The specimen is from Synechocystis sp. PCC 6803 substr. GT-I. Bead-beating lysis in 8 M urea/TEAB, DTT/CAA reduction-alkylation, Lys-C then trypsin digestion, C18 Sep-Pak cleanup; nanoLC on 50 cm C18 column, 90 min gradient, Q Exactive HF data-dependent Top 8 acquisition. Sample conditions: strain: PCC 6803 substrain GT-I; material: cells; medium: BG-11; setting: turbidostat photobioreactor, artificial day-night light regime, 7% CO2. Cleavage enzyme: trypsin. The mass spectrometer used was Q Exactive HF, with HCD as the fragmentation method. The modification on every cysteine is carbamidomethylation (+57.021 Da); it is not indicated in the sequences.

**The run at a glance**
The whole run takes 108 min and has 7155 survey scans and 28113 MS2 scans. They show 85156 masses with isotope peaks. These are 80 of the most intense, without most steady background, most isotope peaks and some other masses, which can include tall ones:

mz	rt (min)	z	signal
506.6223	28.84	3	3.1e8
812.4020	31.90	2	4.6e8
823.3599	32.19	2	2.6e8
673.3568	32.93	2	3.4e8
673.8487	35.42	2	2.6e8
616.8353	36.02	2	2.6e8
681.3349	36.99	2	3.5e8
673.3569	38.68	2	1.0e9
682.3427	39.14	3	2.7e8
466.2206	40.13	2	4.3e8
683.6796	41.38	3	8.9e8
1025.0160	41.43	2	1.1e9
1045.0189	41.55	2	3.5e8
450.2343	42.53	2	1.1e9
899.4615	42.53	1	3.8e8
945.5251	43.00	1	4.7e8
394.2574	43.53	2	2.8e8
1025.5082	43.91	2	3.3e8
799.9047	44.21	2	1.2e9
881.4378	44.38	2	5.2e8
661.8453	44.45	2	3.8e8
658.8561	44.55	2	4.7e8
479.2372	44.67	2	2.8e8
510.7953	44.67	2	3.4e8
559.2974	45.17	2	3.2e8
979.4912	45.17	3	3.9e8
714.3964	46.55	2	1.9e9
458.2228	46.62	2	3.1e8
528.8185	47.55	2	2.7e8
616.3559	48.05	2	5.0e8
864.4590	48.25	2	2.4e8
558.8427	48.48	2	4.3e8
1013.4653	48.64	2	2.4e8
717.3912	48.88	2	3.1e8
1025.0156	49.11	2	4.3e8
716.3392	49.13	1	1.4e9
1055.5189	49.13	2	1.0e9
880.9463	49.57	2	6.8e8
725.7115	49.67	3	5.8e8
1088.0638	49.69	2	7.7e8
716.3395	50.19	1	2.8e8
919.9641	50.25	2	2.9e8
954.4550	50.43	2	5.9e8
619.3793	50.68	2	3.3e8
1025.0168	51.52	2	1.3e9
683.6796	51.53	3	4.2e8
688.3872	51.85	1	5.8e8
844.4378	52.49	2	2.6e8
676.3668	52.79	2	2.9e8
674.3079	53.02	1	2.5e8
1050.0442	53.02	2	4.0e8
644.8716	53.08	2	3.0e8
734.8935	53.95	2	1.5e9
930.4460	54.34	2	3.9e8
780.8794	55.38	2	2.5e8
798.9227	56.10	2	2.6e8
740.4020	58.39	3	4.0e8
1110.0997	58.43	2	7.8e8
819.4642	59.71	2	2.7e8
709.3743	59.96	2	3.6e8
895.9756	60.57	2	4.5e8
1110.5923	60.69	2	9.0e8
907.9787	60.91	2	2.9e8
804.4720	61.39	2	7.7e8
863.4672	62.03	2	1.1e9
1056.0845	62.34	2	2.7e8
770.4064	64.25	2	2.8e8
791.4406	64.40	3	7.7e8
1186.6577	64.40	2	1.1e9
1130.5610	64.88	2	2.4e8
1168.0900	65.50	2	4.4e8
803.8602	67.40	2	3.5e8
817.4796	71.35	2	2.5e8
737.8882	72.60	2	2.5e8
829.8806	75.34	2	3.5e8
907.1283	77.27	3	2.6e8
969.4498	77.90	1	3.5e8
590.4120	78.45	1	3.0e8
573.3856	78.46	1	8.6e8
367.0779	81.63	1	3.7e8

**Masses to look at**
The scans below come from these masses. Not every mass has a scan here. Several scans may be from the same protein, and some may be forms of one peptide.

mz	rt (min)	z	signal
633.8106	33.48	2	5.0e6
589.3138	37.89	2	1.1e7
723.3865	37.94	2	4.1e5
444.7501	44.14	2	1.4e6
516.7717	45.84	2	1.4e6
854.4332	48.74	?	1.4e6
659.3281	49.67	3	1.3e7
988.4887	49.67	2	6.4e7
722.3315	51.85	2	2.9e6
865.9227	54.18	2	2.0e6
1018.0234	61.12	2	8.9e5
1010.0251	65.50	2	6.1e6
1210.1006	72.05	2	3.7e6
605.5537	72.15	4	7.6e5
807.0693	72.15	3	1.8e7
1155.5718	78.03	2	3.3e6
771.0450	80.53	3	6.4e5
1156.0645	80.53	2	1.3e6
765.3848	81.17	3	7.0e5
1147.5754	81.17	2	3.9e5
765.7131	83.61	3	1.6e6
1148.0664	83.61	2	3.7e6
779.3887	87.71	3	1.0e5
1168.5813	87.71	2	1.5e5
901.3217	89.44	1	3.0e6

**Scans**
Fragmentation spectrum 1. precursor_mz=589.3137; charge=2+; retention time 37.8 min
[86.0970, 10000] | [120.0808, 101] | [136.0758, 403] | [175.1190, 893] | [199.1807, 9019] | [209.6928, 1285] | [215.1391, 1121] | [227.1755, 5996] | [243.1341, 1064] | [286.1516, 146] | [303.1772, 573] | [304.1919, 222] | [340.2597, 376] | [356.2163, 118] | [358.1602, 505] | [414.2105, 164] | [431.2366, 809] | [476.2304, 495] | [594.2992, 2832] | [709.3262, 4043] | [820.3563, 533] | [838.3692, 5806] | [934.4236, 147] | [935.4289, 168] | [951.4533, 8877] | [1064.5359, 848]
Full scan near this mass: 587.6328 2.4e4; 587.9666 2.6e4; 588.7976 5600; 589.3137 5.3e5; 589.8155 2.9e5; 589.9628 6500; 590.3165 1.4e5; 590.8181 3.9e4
Fragment annotation:
86.0970	imm L/I
136.0758	imm Y
175.1190	y1
199.1807	a2
215.1391	int LE-CO
227.1755	b2
243.1341	int LE
286.1516	y2-NH3
303.1772	y2
340.2597	b3
356.2163	int LLE
358.1602	int LED
414.2105	y3-NH3
431.2366	y3
476.2304	y7²⁺
594.2992	y4
709.3262	y5
820.3563	y6-H2O
838.3692	y6
934.4236	y7-NH3
935.4289	y7-NH3 M+1
951.4533	y7
1064.5359	y8
Assignment: LLLEDYQQR (near certain)

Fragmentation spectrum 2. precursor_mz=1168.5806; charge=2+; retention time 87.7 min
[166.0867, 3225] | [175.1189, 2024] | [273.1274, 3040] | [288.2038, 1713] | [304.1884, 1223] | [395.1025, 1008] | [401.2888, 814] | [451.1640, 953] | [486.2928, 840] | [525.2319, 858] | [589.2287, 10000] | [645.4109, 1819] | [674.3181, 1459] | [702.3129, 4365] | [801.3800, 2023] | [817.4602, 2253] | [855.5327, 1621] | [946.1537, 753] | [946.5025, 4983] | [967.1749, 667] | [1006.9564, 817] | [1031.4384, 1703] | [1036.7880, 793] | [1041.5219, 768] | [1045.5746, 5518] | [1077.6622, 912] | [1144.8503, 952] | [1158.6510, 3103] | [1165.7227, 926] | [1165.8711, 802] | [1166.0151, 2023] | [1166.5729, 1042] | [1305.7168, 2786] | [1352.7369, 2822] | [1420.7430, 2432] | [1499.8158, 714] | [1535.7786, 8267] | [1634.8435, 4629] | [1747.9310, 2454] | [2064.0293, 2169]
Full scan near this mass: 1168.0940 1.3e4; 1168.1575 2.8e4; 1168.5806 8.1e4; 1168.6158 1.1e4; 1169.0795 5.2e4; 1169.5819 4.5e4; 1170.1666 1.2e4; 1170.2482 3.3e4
Fragment annotation:
175.1189	y1
273.1274	b2
288.2038	y2
401.2888	y3
525.2319	b5-CH4SO
589.2287	b5
645.4109	y5
674.3181	a6
702.3129	b6
801.3800	b7
817.4602	y7
946.5025	y8
1031.4384	b9
1045.5746	y9
1158.6510	y10
1305.7168	y11
1420.7430	y12
1535.7786	y13
1634.8435	y14
1747.9310	y15
2064.0293	y18
Assignment: (+26.02)-VM(+15.99)SNDLVDDFIVEGDMLILR (very likely)

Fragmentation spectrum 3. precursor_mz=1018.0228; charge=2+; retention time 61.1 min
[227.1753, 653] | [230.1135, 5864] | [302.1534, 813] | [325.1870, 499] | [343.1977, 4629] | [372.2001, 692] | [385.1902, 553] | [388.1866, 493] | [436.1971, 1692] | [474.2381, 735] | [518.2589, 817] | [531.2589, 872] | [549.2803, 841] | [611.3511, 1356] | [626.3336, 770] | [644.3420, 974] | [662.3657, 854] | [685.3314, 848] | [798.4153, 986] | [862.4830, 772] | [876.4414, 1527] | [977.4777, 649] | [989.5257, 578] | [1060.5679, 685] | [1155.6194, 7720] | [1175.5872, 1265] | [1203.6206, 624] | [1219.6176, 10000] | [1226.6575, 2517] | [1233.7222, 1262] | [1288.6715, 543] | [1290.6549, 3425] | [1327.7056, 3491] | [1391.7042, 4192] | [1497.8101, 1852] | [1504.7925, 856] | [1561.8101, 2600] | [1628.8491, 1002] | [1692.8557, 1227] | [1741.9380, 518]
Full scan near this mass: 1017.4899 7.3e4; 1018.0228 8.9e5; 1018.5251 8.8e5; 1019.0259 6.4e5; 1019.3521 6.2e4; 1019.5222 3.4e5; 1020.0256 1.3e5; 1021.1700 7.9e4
Fragment annotation:
227.1753	int LI
230.1135	b2
302.1534	int LMG
325.1870	b3-H2O
343.1977	b3
372.2001	y4-CH4SO
436.1971	y4
474.2381	b4
531.2589	b5
549.2803	y5
626.3336	b6-H2O
644.3420	b6
662.3657	y6
798.4153	b8-H2O
862.4830	y8
1155.6194	y11-CH4SO
1219.6176	y11
1226.6575	y12-CH4SO
1290.6549	y12
1327.7056	y13-CH4SO
1391.7042	y13
1497.8101	y15-CH4SO
1504.7925	y14
1561.8101	y15
1628.8491	y16-CH4SO
1692.8557	y16
1741.9380	y17-CH4SO
Assignment: TQLMGLTAPEMTVLIGGM(+15.99)R (near certain)

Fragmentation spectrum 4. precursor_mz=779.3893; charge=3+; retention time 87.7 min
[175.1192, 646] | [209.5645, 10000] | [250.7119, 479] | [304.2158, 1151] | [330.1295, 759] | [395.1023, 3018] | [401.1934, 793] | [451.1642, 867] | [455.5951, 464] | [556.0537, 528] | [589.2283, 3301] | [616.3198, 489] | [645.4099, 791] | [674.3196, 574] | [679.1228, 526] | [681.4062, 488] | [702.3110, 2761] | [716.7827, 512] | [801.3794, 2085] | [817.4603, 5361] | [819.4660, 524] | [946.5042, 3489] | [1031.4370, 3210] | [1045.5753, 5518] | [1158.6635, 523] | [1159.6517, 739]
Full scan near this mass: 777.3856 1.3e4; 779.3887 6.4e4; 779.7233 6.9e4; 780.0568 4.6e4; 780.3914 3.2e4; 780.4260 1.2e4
The same neutral mass as scan 2, at another charge and at about the same time. Shared peaks include scan 2's b7, b9, y1, y5, y7, y8, y9 and y10.
Fragment annotation:
175.1192	y1
330.1295	int VDD
589.2283	b5
645.4099	y5
674.3196	a6
702.3110	b6
801.3794	b7
817.4603	y7
946.5042	y8
1031.4370	b9
1045.5753	y9
1158.6635	y10
Assignment: (+26.02)-VM(+15.99)SNDLVDDFIVEGDMLILR (very likely)

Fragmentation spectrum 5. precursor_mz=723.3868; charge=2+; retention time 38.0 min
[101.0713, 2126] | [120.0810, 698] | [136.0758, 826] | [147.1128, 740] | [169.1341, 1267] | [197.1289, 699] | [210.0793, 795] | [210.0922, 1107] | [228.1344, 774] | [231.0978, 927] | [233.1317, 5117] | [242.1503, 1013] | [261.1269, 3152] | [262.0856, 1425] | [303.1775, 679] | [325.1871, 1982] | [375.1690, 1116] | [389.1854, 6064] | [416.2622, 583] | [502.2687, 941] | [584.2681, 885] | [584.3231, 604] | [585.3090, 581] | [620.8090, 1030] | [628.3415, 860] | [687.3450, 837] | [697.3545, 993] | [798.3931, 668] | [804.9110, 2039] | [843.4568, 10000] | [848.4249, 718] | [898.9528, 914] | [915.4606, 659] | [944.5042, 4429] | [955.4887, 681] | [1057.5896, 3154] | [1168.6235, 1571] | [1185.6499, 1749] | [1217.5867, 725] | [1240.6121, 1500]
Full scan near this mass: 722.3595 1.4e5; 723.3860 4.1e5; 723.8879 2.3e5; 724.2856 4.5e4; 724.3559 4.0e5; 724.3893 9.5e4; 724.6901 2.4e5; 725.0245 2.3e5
Fragment annotation:
101.0713	imm Q
147.1128	y1
197.1289	b2-CH4SO
233.1317	a2
242.1503	int LQ
261.1269	b2
325.1871	b3-CH4SO
389.1854	b3
502.2687	b4
584.2681	int PSAAQE
584.3231	y11-H2O²⁺
585.3090	b5-H2O
843.4568	y8
944.5042	y9
1057.5896	y10
1168.6235	y11-NH3
1185.6499	y11
Assignment: M(+15.99)LQLTPSAAQEIK (very likely)

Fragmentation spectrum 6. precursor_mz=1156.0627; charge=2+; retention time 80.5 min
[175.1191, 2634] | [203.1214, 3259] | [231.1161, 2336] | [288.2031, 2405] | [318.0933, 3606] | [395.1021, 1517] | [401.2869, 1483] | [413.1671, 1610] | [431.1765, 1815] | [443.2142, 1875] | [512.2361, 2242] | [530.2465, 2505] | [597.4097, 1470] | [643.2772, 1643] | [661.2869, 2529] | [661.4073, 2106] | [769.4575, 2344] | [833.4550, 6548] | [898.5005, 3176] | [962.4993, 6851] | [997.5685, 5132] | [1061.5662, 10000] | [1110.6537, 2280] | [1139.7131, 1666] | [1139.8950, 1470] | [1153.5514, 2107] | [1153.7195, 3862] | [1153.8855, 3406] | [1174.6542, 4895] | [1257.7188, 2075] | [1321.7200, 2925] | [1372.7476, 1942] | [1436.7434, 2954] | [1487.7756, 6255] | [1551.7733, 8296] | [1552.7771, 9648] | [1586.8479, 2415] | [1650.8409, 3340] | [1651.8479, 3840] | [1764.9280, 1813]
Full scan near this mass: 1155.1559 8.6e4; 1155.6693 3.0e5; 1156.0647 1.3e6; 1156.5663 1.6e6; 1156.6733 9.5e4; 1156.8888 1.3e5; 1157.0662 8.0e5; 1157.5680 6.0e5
Compared with scan 2, the neutral mass is about 25.04 Da lighter. Recurring here: scan 2's y1, y2 and y3.
Fragment annotation:
175.1191	y1
203.1214	a2
231.1161	b2
288.2031	y2
318.0933	int SN(+0.98)D
401.2869	y3
431.1765	int SN(+0.98)DL
443.2142	int N(+0.98)DLV
597.4097	y5-CH4SO
643.2772	b6-H2O
661.2869	b6
661.4073	y5
769.4575	y7-CH4SO
833.4550	y7
898.5005	y8-CH4SO
962.4993	y8
997.5685	y9-CH4SO
1061.5662	y9
1110.6537	y10-CH4SO
1174.6542	y10
1257.7188	y11-CH4SO
1321.7200	y11
1372.7476	y12-CH4SO
1436.7434	y12
1487.7756	y13-CH4SO
1551.7733	y13
1552.7771	y13 M+1
1586.8479	y14-CH4SO
1650.8409	y14
1651.8479	y14 M+1
Assignment: VMSN(+0.98)DLVDDFIVEGDM(+15.99)LILR (very likely)

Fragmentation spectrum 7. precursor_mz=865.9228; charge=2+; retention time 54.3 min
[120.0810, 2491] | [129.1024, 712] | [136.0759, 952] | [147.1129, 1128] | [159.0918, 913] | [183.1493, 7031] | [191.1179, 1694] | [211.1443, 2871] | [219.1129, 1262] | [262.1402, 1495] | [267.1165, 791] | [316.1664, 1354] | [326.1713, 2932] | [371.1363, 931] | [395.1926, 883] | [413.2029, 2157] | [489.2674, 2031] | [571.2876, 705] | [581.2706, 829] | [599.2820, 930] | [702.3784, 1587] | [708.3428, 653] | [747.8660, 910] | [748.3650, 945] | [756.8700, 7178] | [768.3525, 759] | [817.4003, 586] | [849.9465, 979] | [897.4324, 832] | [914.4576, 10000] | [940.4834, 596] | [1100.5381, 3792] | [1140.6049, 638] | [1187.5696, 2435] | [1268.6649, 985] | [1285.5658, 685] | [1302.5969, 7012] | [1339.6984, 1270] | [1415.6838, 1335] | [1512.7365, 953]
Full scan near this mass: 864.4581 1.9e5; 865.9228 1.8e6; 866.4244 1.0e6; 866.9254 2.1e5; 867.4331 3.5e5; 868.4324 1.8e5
Fragment annotation:
120.0810	imm F
129.1024	y1-H2O
147.1129	y1
159.0918	imm W
183.1493	int PL-CO
191.1179	a2
211.1443	int PL
219.1129	b2
262.1402	y2
316.1664	b3
326.1713	int PLN(+0.98)
413.2029	int PLN(+0.98)S
489.2674	y4
599.2820	int PLN(+0.98)SW
702.3784	y6
708.3428	y12²⁺
747.8660	y13-H2O²⁺
748.3650	y13-H2O²⁺ M+1
756.8700	y13²⁺
897.4324	y8-NH3
1100.5381	y9
1187.5696	y10
1285.5658	y11-NH3
1302.5969	y11
1415.6838	y12
1512.7365	y13
Assignment: FAPLN(+0.98)SWPDNVNLDK (near certain)

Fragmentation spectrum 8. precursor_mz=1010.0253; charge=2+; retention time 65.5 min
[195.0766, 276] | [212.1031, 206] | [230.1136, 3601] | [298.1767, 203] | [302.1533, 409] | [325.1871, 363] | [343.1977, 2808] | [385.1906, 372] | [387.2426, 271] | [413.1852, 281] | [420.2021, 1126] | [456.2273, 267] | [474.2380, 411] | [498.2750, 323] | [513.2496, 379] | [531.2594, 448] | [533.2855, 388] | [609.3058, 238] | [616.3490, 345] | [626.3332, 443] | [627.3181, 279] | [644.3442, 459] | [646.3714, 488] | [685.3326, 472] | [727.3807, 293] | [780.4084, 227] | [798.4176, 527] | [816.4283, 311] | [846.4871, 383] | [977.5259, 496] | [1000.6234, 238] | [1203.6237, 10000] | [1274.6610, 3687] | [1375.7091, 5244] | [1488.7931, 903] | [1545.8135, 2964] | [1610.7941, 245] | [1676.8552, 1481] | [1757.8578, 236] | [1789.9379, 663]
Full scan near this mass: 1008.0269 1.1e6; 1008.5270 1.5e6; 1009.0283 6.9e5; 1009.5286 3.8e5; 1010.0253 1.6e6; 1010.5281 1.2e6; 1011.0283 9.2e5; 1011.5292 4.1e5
Relative to scan 3, this peptide measures about 15.99 Da lighter. Shared peaks include scan 3's b2, b3, b4, b5 and b6. Moved by the same mass: scan 3's y4 to 420.2021, y5 to 533.2855, y6 to 646.3714, y8 to 846.4871, y11 to 1203.6237.
Fragment annotation:
212.1031	b2-H2O
230.1136	b2
302.1533	int LMG
325.1871	b3-H2O
343.1977	b3
420.2021	y4
456.2273	b4-H2O
474.2380	b4
513.2496	b5-H2O
531.2594	b5
533.2855	y5
616.3490	a6
626.3332	b6-H2O
627.3181	b6-NH3
644.3442	b6
646.3714	y6
727.3807	b7-H2O
798.4176	b8-H2O
816.4283	b8
846.4871	y8
977.5259	y9
1203.6237	y11
1274.6610	y12
1375.7091	y13
1488.7931	y14
1545.8135	y15
1676.8552	y16
1789.9379	y17
Assignment: TQLMGLTAPEMTVLIGGMR (near certain)

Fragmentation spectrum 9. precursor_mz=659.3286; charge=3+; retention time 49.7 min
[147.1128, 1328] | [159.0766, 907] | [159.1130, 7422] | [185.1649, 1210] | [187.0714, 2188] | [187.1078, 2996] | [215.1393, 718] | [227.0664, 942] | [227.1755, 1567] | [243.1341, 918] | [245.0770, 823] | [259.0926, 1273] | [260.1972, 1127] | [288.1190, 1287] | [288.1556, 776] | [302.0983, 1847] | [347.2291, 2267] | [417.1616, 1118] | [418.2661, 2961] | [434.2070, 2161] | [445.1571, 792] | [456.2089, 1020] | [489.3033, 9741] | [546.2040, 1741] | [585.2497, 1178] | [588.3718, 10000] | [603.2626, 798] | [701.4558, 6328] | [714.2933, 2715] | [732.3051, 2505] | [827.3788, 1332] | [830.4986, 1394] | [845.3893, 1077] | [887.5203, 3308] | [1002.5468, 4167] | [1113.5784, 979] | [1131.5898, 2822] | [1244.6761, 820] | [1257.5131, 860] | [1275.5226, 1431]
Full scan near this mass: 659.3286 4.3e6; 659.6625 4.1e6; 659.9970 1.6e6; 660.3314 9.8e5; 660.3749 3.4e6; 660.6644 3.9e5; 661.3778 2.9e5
Fragment annotation:
147.1128	y1
159.0766	int TG
159.1130	a2
187.0714	int GE
187.1078	b2
215.1393	int EI-CO
227.0664	int ED-H2O
243.1341	int EI
245.0770	int ED
259.0926	int EE
260.1972	y2
288.1190	int TGE
288.1556	b3
302.0983	int EDG
347.2291	y3
417.1616	int TGEE
418.2661	y4
445.1571	int GEEE
456.2089	b5-H2O
489.3033	y5
585.2497	b6-H2O
588.3718	y6
603.2626	b6
701.4558	y7
714.2933	b7-H2O
732.3051	b7
827.3788	b8-H2O
830.4986	y8
845.3893	b8
887.5203	y9
1002.5468	y10
1113.5784	y11-H2O
1131.5898	y11
1244.6761	y12
1257.5131	b12-H2O
1275.5226	b12
Assignment: SVTGEEEIEDGELVAASIK (near certain)

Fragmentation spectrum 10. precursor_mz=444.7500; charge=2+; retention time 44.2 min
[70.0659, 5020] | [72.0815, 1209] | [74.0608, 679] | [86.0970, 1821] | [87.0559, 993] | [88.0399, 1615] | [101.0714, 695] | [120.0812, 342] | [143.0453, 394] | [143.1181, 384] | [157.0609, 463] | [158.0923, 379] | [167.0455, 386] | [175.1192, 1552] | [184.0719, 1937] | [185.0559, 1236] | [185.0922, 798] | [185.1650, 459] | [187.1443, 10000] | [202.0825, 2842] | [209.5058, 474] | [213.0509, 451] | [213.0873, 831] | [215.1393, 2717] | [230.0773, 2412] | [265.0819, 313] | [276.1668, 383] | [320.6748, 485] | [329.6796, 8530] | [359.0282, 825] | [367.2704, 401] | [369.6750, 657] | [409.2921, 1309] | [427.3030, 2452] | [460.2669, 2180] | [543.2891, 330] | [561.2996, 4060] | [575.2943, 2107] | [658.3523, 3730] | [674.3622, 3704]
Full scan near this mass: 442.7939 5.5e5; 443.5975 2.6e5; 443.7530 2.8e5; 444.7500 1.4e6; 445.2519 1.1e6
Fragment annotation:
72.0815	imm V
74.0608	a1
86.0970	imm L/I
88.0399	imm D
158.0923	y1-NH3
175.1192	y1
187.1443	a2
215.1393	b2
460.2669	y3
575.2943	y4
674.3622	y5
Assignment: TLVDWVR (near certain)

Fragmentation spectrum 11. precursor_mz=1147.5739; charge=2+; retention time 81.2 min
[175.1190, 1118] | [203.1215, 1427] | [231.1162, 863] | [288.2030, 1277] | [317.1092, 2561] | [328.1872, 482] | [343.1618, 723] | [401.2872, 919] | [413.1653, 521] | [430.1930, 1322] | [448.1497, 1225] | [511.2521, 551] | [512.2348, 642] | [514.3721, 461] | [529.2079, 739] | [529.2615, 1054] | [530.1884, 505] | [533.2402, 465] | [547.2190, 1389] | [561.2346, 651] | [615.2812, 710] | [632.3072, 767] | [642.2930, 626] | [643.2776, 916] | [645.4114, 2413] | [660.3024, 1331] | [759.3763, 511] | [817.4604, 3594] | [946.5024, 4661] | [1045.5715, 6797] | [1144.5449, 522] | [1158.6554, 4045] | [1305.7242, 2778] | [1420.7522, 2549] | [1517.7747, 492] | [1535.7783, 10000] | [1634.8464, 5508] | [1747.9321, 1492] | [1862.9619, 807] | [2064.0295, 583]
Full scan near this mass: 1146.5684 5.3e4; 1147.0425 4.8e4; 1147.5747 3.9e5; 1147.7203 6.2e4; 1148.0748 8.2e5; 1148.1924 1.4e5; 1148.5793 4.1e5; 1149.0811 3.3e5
Against scan 6, the neutral mass is about 16.98 Da lighter. The peaks in common include scan 6's b2, y1, y2 and y3.
Fragment annotation:
175.1190	y1
203.1215	a2
231.1162	b2
288.2030	y2
317.1092	int SND
328.1872	int DLV
343.1618	int NDL
401.2872	y3
430.1930	int SNDL
448.1497	int MSND
514.3721	y4
529.2079	b5-H2O
530.1884	b5-NH3
547.2190	b5
632.3072	a6
642.2930	b6-H2O
643.2776	b6-NH3
645.4114	y5
660.3024	b6
759.3763	b7
817.4604	y7
946.5024	y8
1045.5715	y9
1158.6554	y10
1305.7242	y11
1420.7522	y12
1517.7747	y13-H2O
1535.7783	y13
1634.8464	y14
1747.9321	y15
1862.9619	y16
2064.0295	y18
Assignment: VMSNDLVDDFIVEGDMLILR (near certain)

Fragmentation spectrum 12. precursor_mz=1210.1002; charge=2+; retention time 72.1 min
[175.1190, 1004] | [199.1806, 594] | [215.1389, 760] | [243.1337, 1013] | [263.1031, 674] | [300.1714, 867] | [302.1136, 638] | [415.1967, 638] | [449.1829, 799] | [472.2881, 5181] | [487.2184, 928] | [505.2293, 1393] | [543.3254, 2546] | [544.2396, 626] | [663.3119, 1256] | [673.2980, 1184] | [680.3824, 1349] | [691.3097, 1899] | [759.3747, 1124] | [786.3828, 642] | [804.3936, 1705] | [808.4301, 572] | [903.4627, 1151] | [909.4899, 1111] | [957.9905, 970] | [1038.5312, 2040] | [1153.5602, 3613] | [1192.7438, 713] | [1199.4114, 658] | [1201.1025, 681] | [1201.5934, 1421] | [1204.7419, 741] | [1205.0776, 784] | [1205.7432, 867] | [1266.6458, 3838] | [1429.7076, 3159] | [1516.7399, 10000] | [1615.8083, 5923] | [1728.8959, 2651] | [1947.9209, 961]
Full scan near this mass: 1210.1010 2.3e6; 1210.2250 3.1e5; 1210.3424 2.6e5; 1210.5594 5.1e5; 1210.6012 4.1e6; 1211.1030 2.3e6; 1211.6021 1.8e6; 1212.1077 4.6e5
Fragment annotation:
175.1190	y1
215.1389	a2
243.1337	b2
263.1031	int FD
300.1714	int WL
302.1136	int DW
415.1967	int DWL
449.1829	int FDW
472.2881	y4
487.2184	b4-H2O
505.2293	b4
543.3254	y5
663.3119	a5
673.2980	b5-H2O
680.3824	y6
691.3097	b5
786.3828	b6-H2O
804.3936	b6
903.4627	b7
909.4899	y8
957.9905	y16²⁺
1038.5312	y9
1153.5602	b9
1201.1025	parent-H2O²⁺
1201.5934	parent-NH3²⁺
1266.6458	b10
1429.7076	y12
1516.7399	y13
1615.8083	y14
1728.8959	y15
1947.9209	b16
Assignment: ELFDWLVSYIDETQHAPSIR (near certain)

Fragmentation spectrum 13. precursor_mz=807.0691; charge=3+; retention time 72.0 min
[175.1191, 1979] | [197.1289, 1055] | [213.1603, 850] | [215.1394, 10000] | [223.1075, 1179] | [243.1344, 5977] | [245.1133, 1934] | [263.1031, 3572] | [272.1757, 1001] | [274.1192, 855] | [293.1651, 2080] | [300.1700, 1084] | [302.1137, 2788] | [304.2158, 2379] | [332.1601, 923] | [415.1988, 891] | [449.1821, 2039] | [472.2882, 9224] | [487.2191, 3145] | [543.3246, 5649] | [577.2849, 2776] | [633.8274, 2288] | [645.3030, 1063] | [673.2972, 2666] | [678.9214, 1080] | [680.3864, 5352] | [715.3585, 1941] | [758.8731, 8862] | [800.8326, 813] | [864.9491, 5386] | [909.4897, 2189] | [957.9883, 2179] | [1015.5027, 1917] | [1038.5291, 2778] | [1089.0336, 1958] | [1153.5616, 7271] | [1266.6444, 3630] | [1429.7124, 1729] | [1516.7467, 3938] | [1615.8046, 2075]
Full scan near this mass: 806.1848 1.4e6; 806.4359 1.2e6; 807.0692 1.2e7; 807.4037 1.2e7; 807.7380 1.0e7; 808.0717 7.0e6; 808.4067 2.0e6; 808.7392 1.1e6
Same neutral mass as scan 12, in a different charge state and at about the same time. Recurring here: that scan's y5, y6, y8, y9, y12, y13, y14 and y16²⁺.
Fragment annotation:
175.1191	y1
213.1603	int LV
215.1394	a2
243.1344	b2
263.1031	int FD
272.1757	int WL-CO
274.1192	int DW-CO
300.1700	int WL
302.1137	int DW
415.1988	int DWL
449.1821	int FDW
472.2882	y4
487.2191	b4-H2O
543.3246	y5
577.2849	y10²⁺
633.8274	y11²⁺
673.2972	b5-H2O
680.3864	y6
715.3585	y12²⁺
758.8731	y13²⁺
864.9491	y15²⁺
909.4897	y8
957.9883	y16²⁺
1015.5027	y17²⁺
1038.5291	y9
1089.0336	y18²⁺
1153.5616	b9
1266.6444	b10
1429.7124	y12
1516.7467	y13
1615.8046	y14
Assignment: ELFDWLVSYIDETQHAPSIR (near certain)

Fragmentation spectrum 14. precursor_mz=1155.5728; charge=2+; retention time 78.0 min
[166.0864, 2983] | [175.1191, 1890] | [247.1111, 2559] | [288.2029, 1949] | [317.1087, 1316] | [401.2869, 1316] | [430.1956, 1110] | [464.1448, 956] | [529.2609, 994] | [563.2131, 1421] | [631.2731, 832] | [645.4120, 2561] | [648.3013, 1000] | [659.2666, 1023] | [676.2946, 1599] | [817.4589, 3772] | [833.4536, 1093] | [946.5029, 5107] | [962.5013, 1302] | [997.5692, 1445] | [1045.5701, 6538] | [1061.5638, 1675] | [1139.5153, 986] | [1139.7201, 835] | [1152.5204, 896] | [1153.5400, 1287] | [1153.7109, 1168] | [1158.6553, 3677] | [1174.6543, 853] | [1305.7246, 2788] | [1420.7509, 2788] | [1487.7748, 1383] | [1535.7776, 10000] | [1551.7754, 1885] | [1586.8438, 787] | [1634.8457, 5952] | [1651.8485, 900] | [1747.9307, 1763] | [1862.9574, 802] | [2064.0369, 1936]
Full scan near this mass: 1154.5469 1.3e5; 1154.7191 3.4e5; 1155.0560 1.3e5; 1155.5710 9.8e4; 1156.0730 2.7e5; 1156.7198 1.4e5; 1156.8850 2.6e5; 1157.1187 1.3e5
Relative to scan 6, this peptide measures about 0.98 Da lighter. Shared peaks include scan 6's y1, y2 and y3.
Fragment annotation:
175.1191	y1
247.1111	b2
288.2029	y2
317.1087	int SND
401.2869	y3
430.1956	int SNDL
464.1448	int M(+15.99)SND
563.2131	b5
645.4120	y5
648.3013	a6
659.2666	b6-NH3
676.2946	b6
817.4589	y7
946.5029	y8
1045.5701	y9
1158.6553	y10
1305.7246	y11
1420.7509	y12
1535.7776	y13
1634.8457	y14
1747.9307	y15
1862.9574	y16
2064.0369	y18
Assignment: VM(+15.99)SNDLVDDFIVEGDMLILR (near certain)

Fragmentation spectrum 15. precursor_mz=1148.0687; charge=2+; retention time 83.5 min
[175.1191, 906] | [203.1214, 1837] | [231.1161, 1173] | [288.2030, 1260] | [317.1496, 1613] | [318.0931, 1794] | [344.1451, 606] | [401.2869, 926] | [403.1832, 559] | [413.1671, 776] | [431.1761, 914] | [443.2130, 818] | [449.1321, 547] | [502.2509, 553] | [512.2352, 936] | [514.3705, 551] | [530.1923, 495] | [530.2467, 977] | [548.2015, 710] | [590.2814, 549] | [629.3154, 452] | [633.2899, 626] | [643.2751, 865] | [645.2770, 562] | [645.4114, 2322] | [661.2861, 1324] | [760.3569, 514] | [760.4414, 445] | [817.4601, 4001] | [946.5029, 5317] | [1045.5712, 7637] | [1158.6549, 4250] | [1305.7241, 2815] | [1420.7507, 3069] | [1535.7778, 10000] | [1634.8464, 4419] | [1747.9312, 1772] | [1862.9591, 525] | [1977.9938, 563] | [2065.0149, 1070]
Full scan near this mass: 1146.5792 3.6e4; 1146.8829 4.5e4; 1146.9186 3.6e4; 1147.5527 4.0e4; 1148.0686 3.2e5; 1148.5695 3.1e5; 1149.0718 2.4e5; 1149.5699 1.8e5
Against scan 11, this peptide measures about 0.99 Da heavier. The peaks in common include that scan's y9, y10, y11, y12, y13, y14, y15 and y16. Moved by the same mass: scan 11's b5 to 548.2015, b6 to 661.2861, b7 to 760.3569, y18 to 2065.0149.
Fragment annotation:
175.1191	y1
203.1214	a2
231.1161	b2
288.2030	y2
318.0931	int SN(+0.98)D
344.1451	int N(+0.98)DL
401.2869	y3
431.1761	int SN(+0.98)DL
443.2130	int N(+0.98)DLV
449.1321	int MSN(+0.98)D
514.3705	y4
530.1923	b5-H2O
548.2015	b5
633.2899	a6
643.2751	b6-H2O
645.4114	y5
661.2861	b6
760.3569	b7
760.4414	y6
817.4601	y7
946.5029	y8
1045.5712	y9
1158.6549	y10
1305.7241	y11
1420.7507	y12
1535.7778	y13
1634.8464	y14
1747.9312	y15
1862.9591	y16
1977.9938	y17
2065.0149	y18
Assignment: VMSN(+0.98)DLVDDFIVEGDMLILR (near certain)

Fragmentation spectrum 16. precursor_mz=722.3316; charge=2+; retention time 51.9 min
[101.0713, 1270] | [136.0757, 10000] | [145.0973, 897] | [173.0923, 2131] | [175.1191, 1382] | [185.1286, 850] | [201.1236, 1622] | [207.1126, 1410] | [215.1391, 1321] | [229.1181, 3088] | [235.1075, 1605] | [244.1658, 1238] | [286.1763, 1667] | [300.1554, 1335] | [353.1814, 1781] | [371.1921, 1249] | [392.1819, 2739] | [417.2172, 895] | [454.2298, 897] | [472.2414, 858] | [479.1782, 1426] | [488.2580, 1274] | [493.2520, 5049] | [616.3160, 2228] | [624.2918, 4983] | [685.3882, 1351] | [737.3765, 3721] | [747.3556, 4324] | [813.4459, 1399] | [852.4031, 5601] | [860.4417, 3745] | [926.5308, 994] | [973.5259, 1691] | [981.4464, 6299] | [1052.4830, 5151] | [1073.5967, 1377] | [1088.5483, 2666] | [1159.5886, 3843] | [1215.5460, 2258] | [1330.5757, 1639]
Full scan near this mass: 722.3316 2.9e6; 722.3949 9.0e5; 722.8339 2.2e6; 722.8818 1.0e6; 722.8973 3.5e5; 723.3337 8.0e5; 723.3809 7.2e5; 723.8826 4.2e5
Fragment annotation:
136.0757	imm Y
175.1191	y1
201.1236	a2
207.1126	int YA-CO
229.1181	b2
235.1075	int YA
392.1819	b3
479.1782	int DYAE
493.2520	y5
624.2918	y6
737.3765	y7
852.4031	y8
981.4464	y9
1052.4830	y10
1215.5460	y11
1330.5757	y12
Assignment: LDYAEDLMGGGFR (near certain)
Likely also present: TAIADLLMQANQR/2 at m/z 722.88, with b2 173.0923, b3 286.1763, y3 417.2172, b5 472.2414, y4 488.2580, y5 616.3160, y6 747.3556, y7 860.4417, y8 973.5259, y9 1088.5483, y10 1159.5886

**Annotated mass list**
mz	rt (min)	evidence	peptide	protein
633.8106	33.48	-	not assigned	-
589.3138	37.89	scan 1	LLLEDYQQR	Sll1537 protein (P74341)
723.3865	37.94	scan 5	M(+15.99)LQLTPSAAQEIK	slr1565
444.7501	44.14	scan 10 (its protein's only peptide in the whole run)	TLVDWVR	Slr1177 protein (P74704) (rests on one peptide)
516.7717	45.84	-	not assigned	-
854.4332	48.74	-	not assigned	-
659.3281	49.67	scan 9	SVTGEEEIEDGELVAASIK	lexA
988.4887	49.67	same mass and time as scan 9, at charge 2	SVTGEEEIEDGELVAASIK	lexA
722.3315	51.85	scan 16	LDYAEDLMGGGFR	slr1565
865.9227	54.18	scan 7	FAPLN(+0.98)SWPDNVNLDK	katG
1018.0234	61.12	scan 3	TQLMGLTAPEMTVLIGGM(+15.99)R	katG
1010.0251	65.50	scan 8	TQLMGLTAPEMTVLIGGMR	katG
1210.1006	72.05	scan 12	ELFDWLVSYIDETQHAPSIR	lexA
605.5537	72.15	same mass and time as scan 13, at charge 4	ELFDWLVSYIDETQHAPSIR	lexA
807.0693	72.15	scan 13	ELFDWLVSYIDETQHAPSIR	lexA
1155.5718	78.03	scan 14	VM(+15.99)SNDLVDDFIVEGDMLILR	lexA
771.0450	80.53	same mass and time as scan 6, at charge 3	VMSN(+0.98)DLVDDFIVEGDM(+15.99)LILR	lexA
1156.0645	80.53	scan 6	VMSN(+0.98)DLVDDFIVEGDM(+15.99)LILR	lexA
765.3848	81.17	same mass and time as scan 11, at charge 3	VMSNDLVDDFIVEGDMLILR	lexA
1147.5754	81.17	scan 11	VMSNDLVDDFIVEGDMLILR	lexA
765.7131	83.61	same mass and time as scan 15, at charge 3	VMSN(+0.98)DLVDDFIVEGDMLILR	lexA
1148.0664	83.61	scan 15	VMSN(+0.98)DLVDDFIVEGDMLILR	lexA
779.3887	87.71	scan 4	(+26.02)-VM(+15.99)SNDLVDDFIVEGDMLILR	lexA
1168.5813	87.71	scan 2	(+26.02)-VM(+15.99)SNDLVDDFIVEGDMLILR	lexA
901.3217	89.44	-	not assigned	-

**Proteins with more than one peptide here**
- Scans 2, 4, 6, 9, 11, 12, 13, 14 and 15: 3 peptides of Transcription regulator LexA (lexA, P73722). These scans cover residues 10-29 and 114-152 of its 203 residues.
- Scans 3, 7 and 8: 2 peptides of Catalase-peroxidase (katG, P73911). These scans cover residues 144-158 and 627-645 of its 754 residues.
- Scans 5 and 16: 2 peptides of Uncharacterized protein slr1565 (slr1565, P74596). These scans cover residues 1-13 and 77-89 of its 113 residues.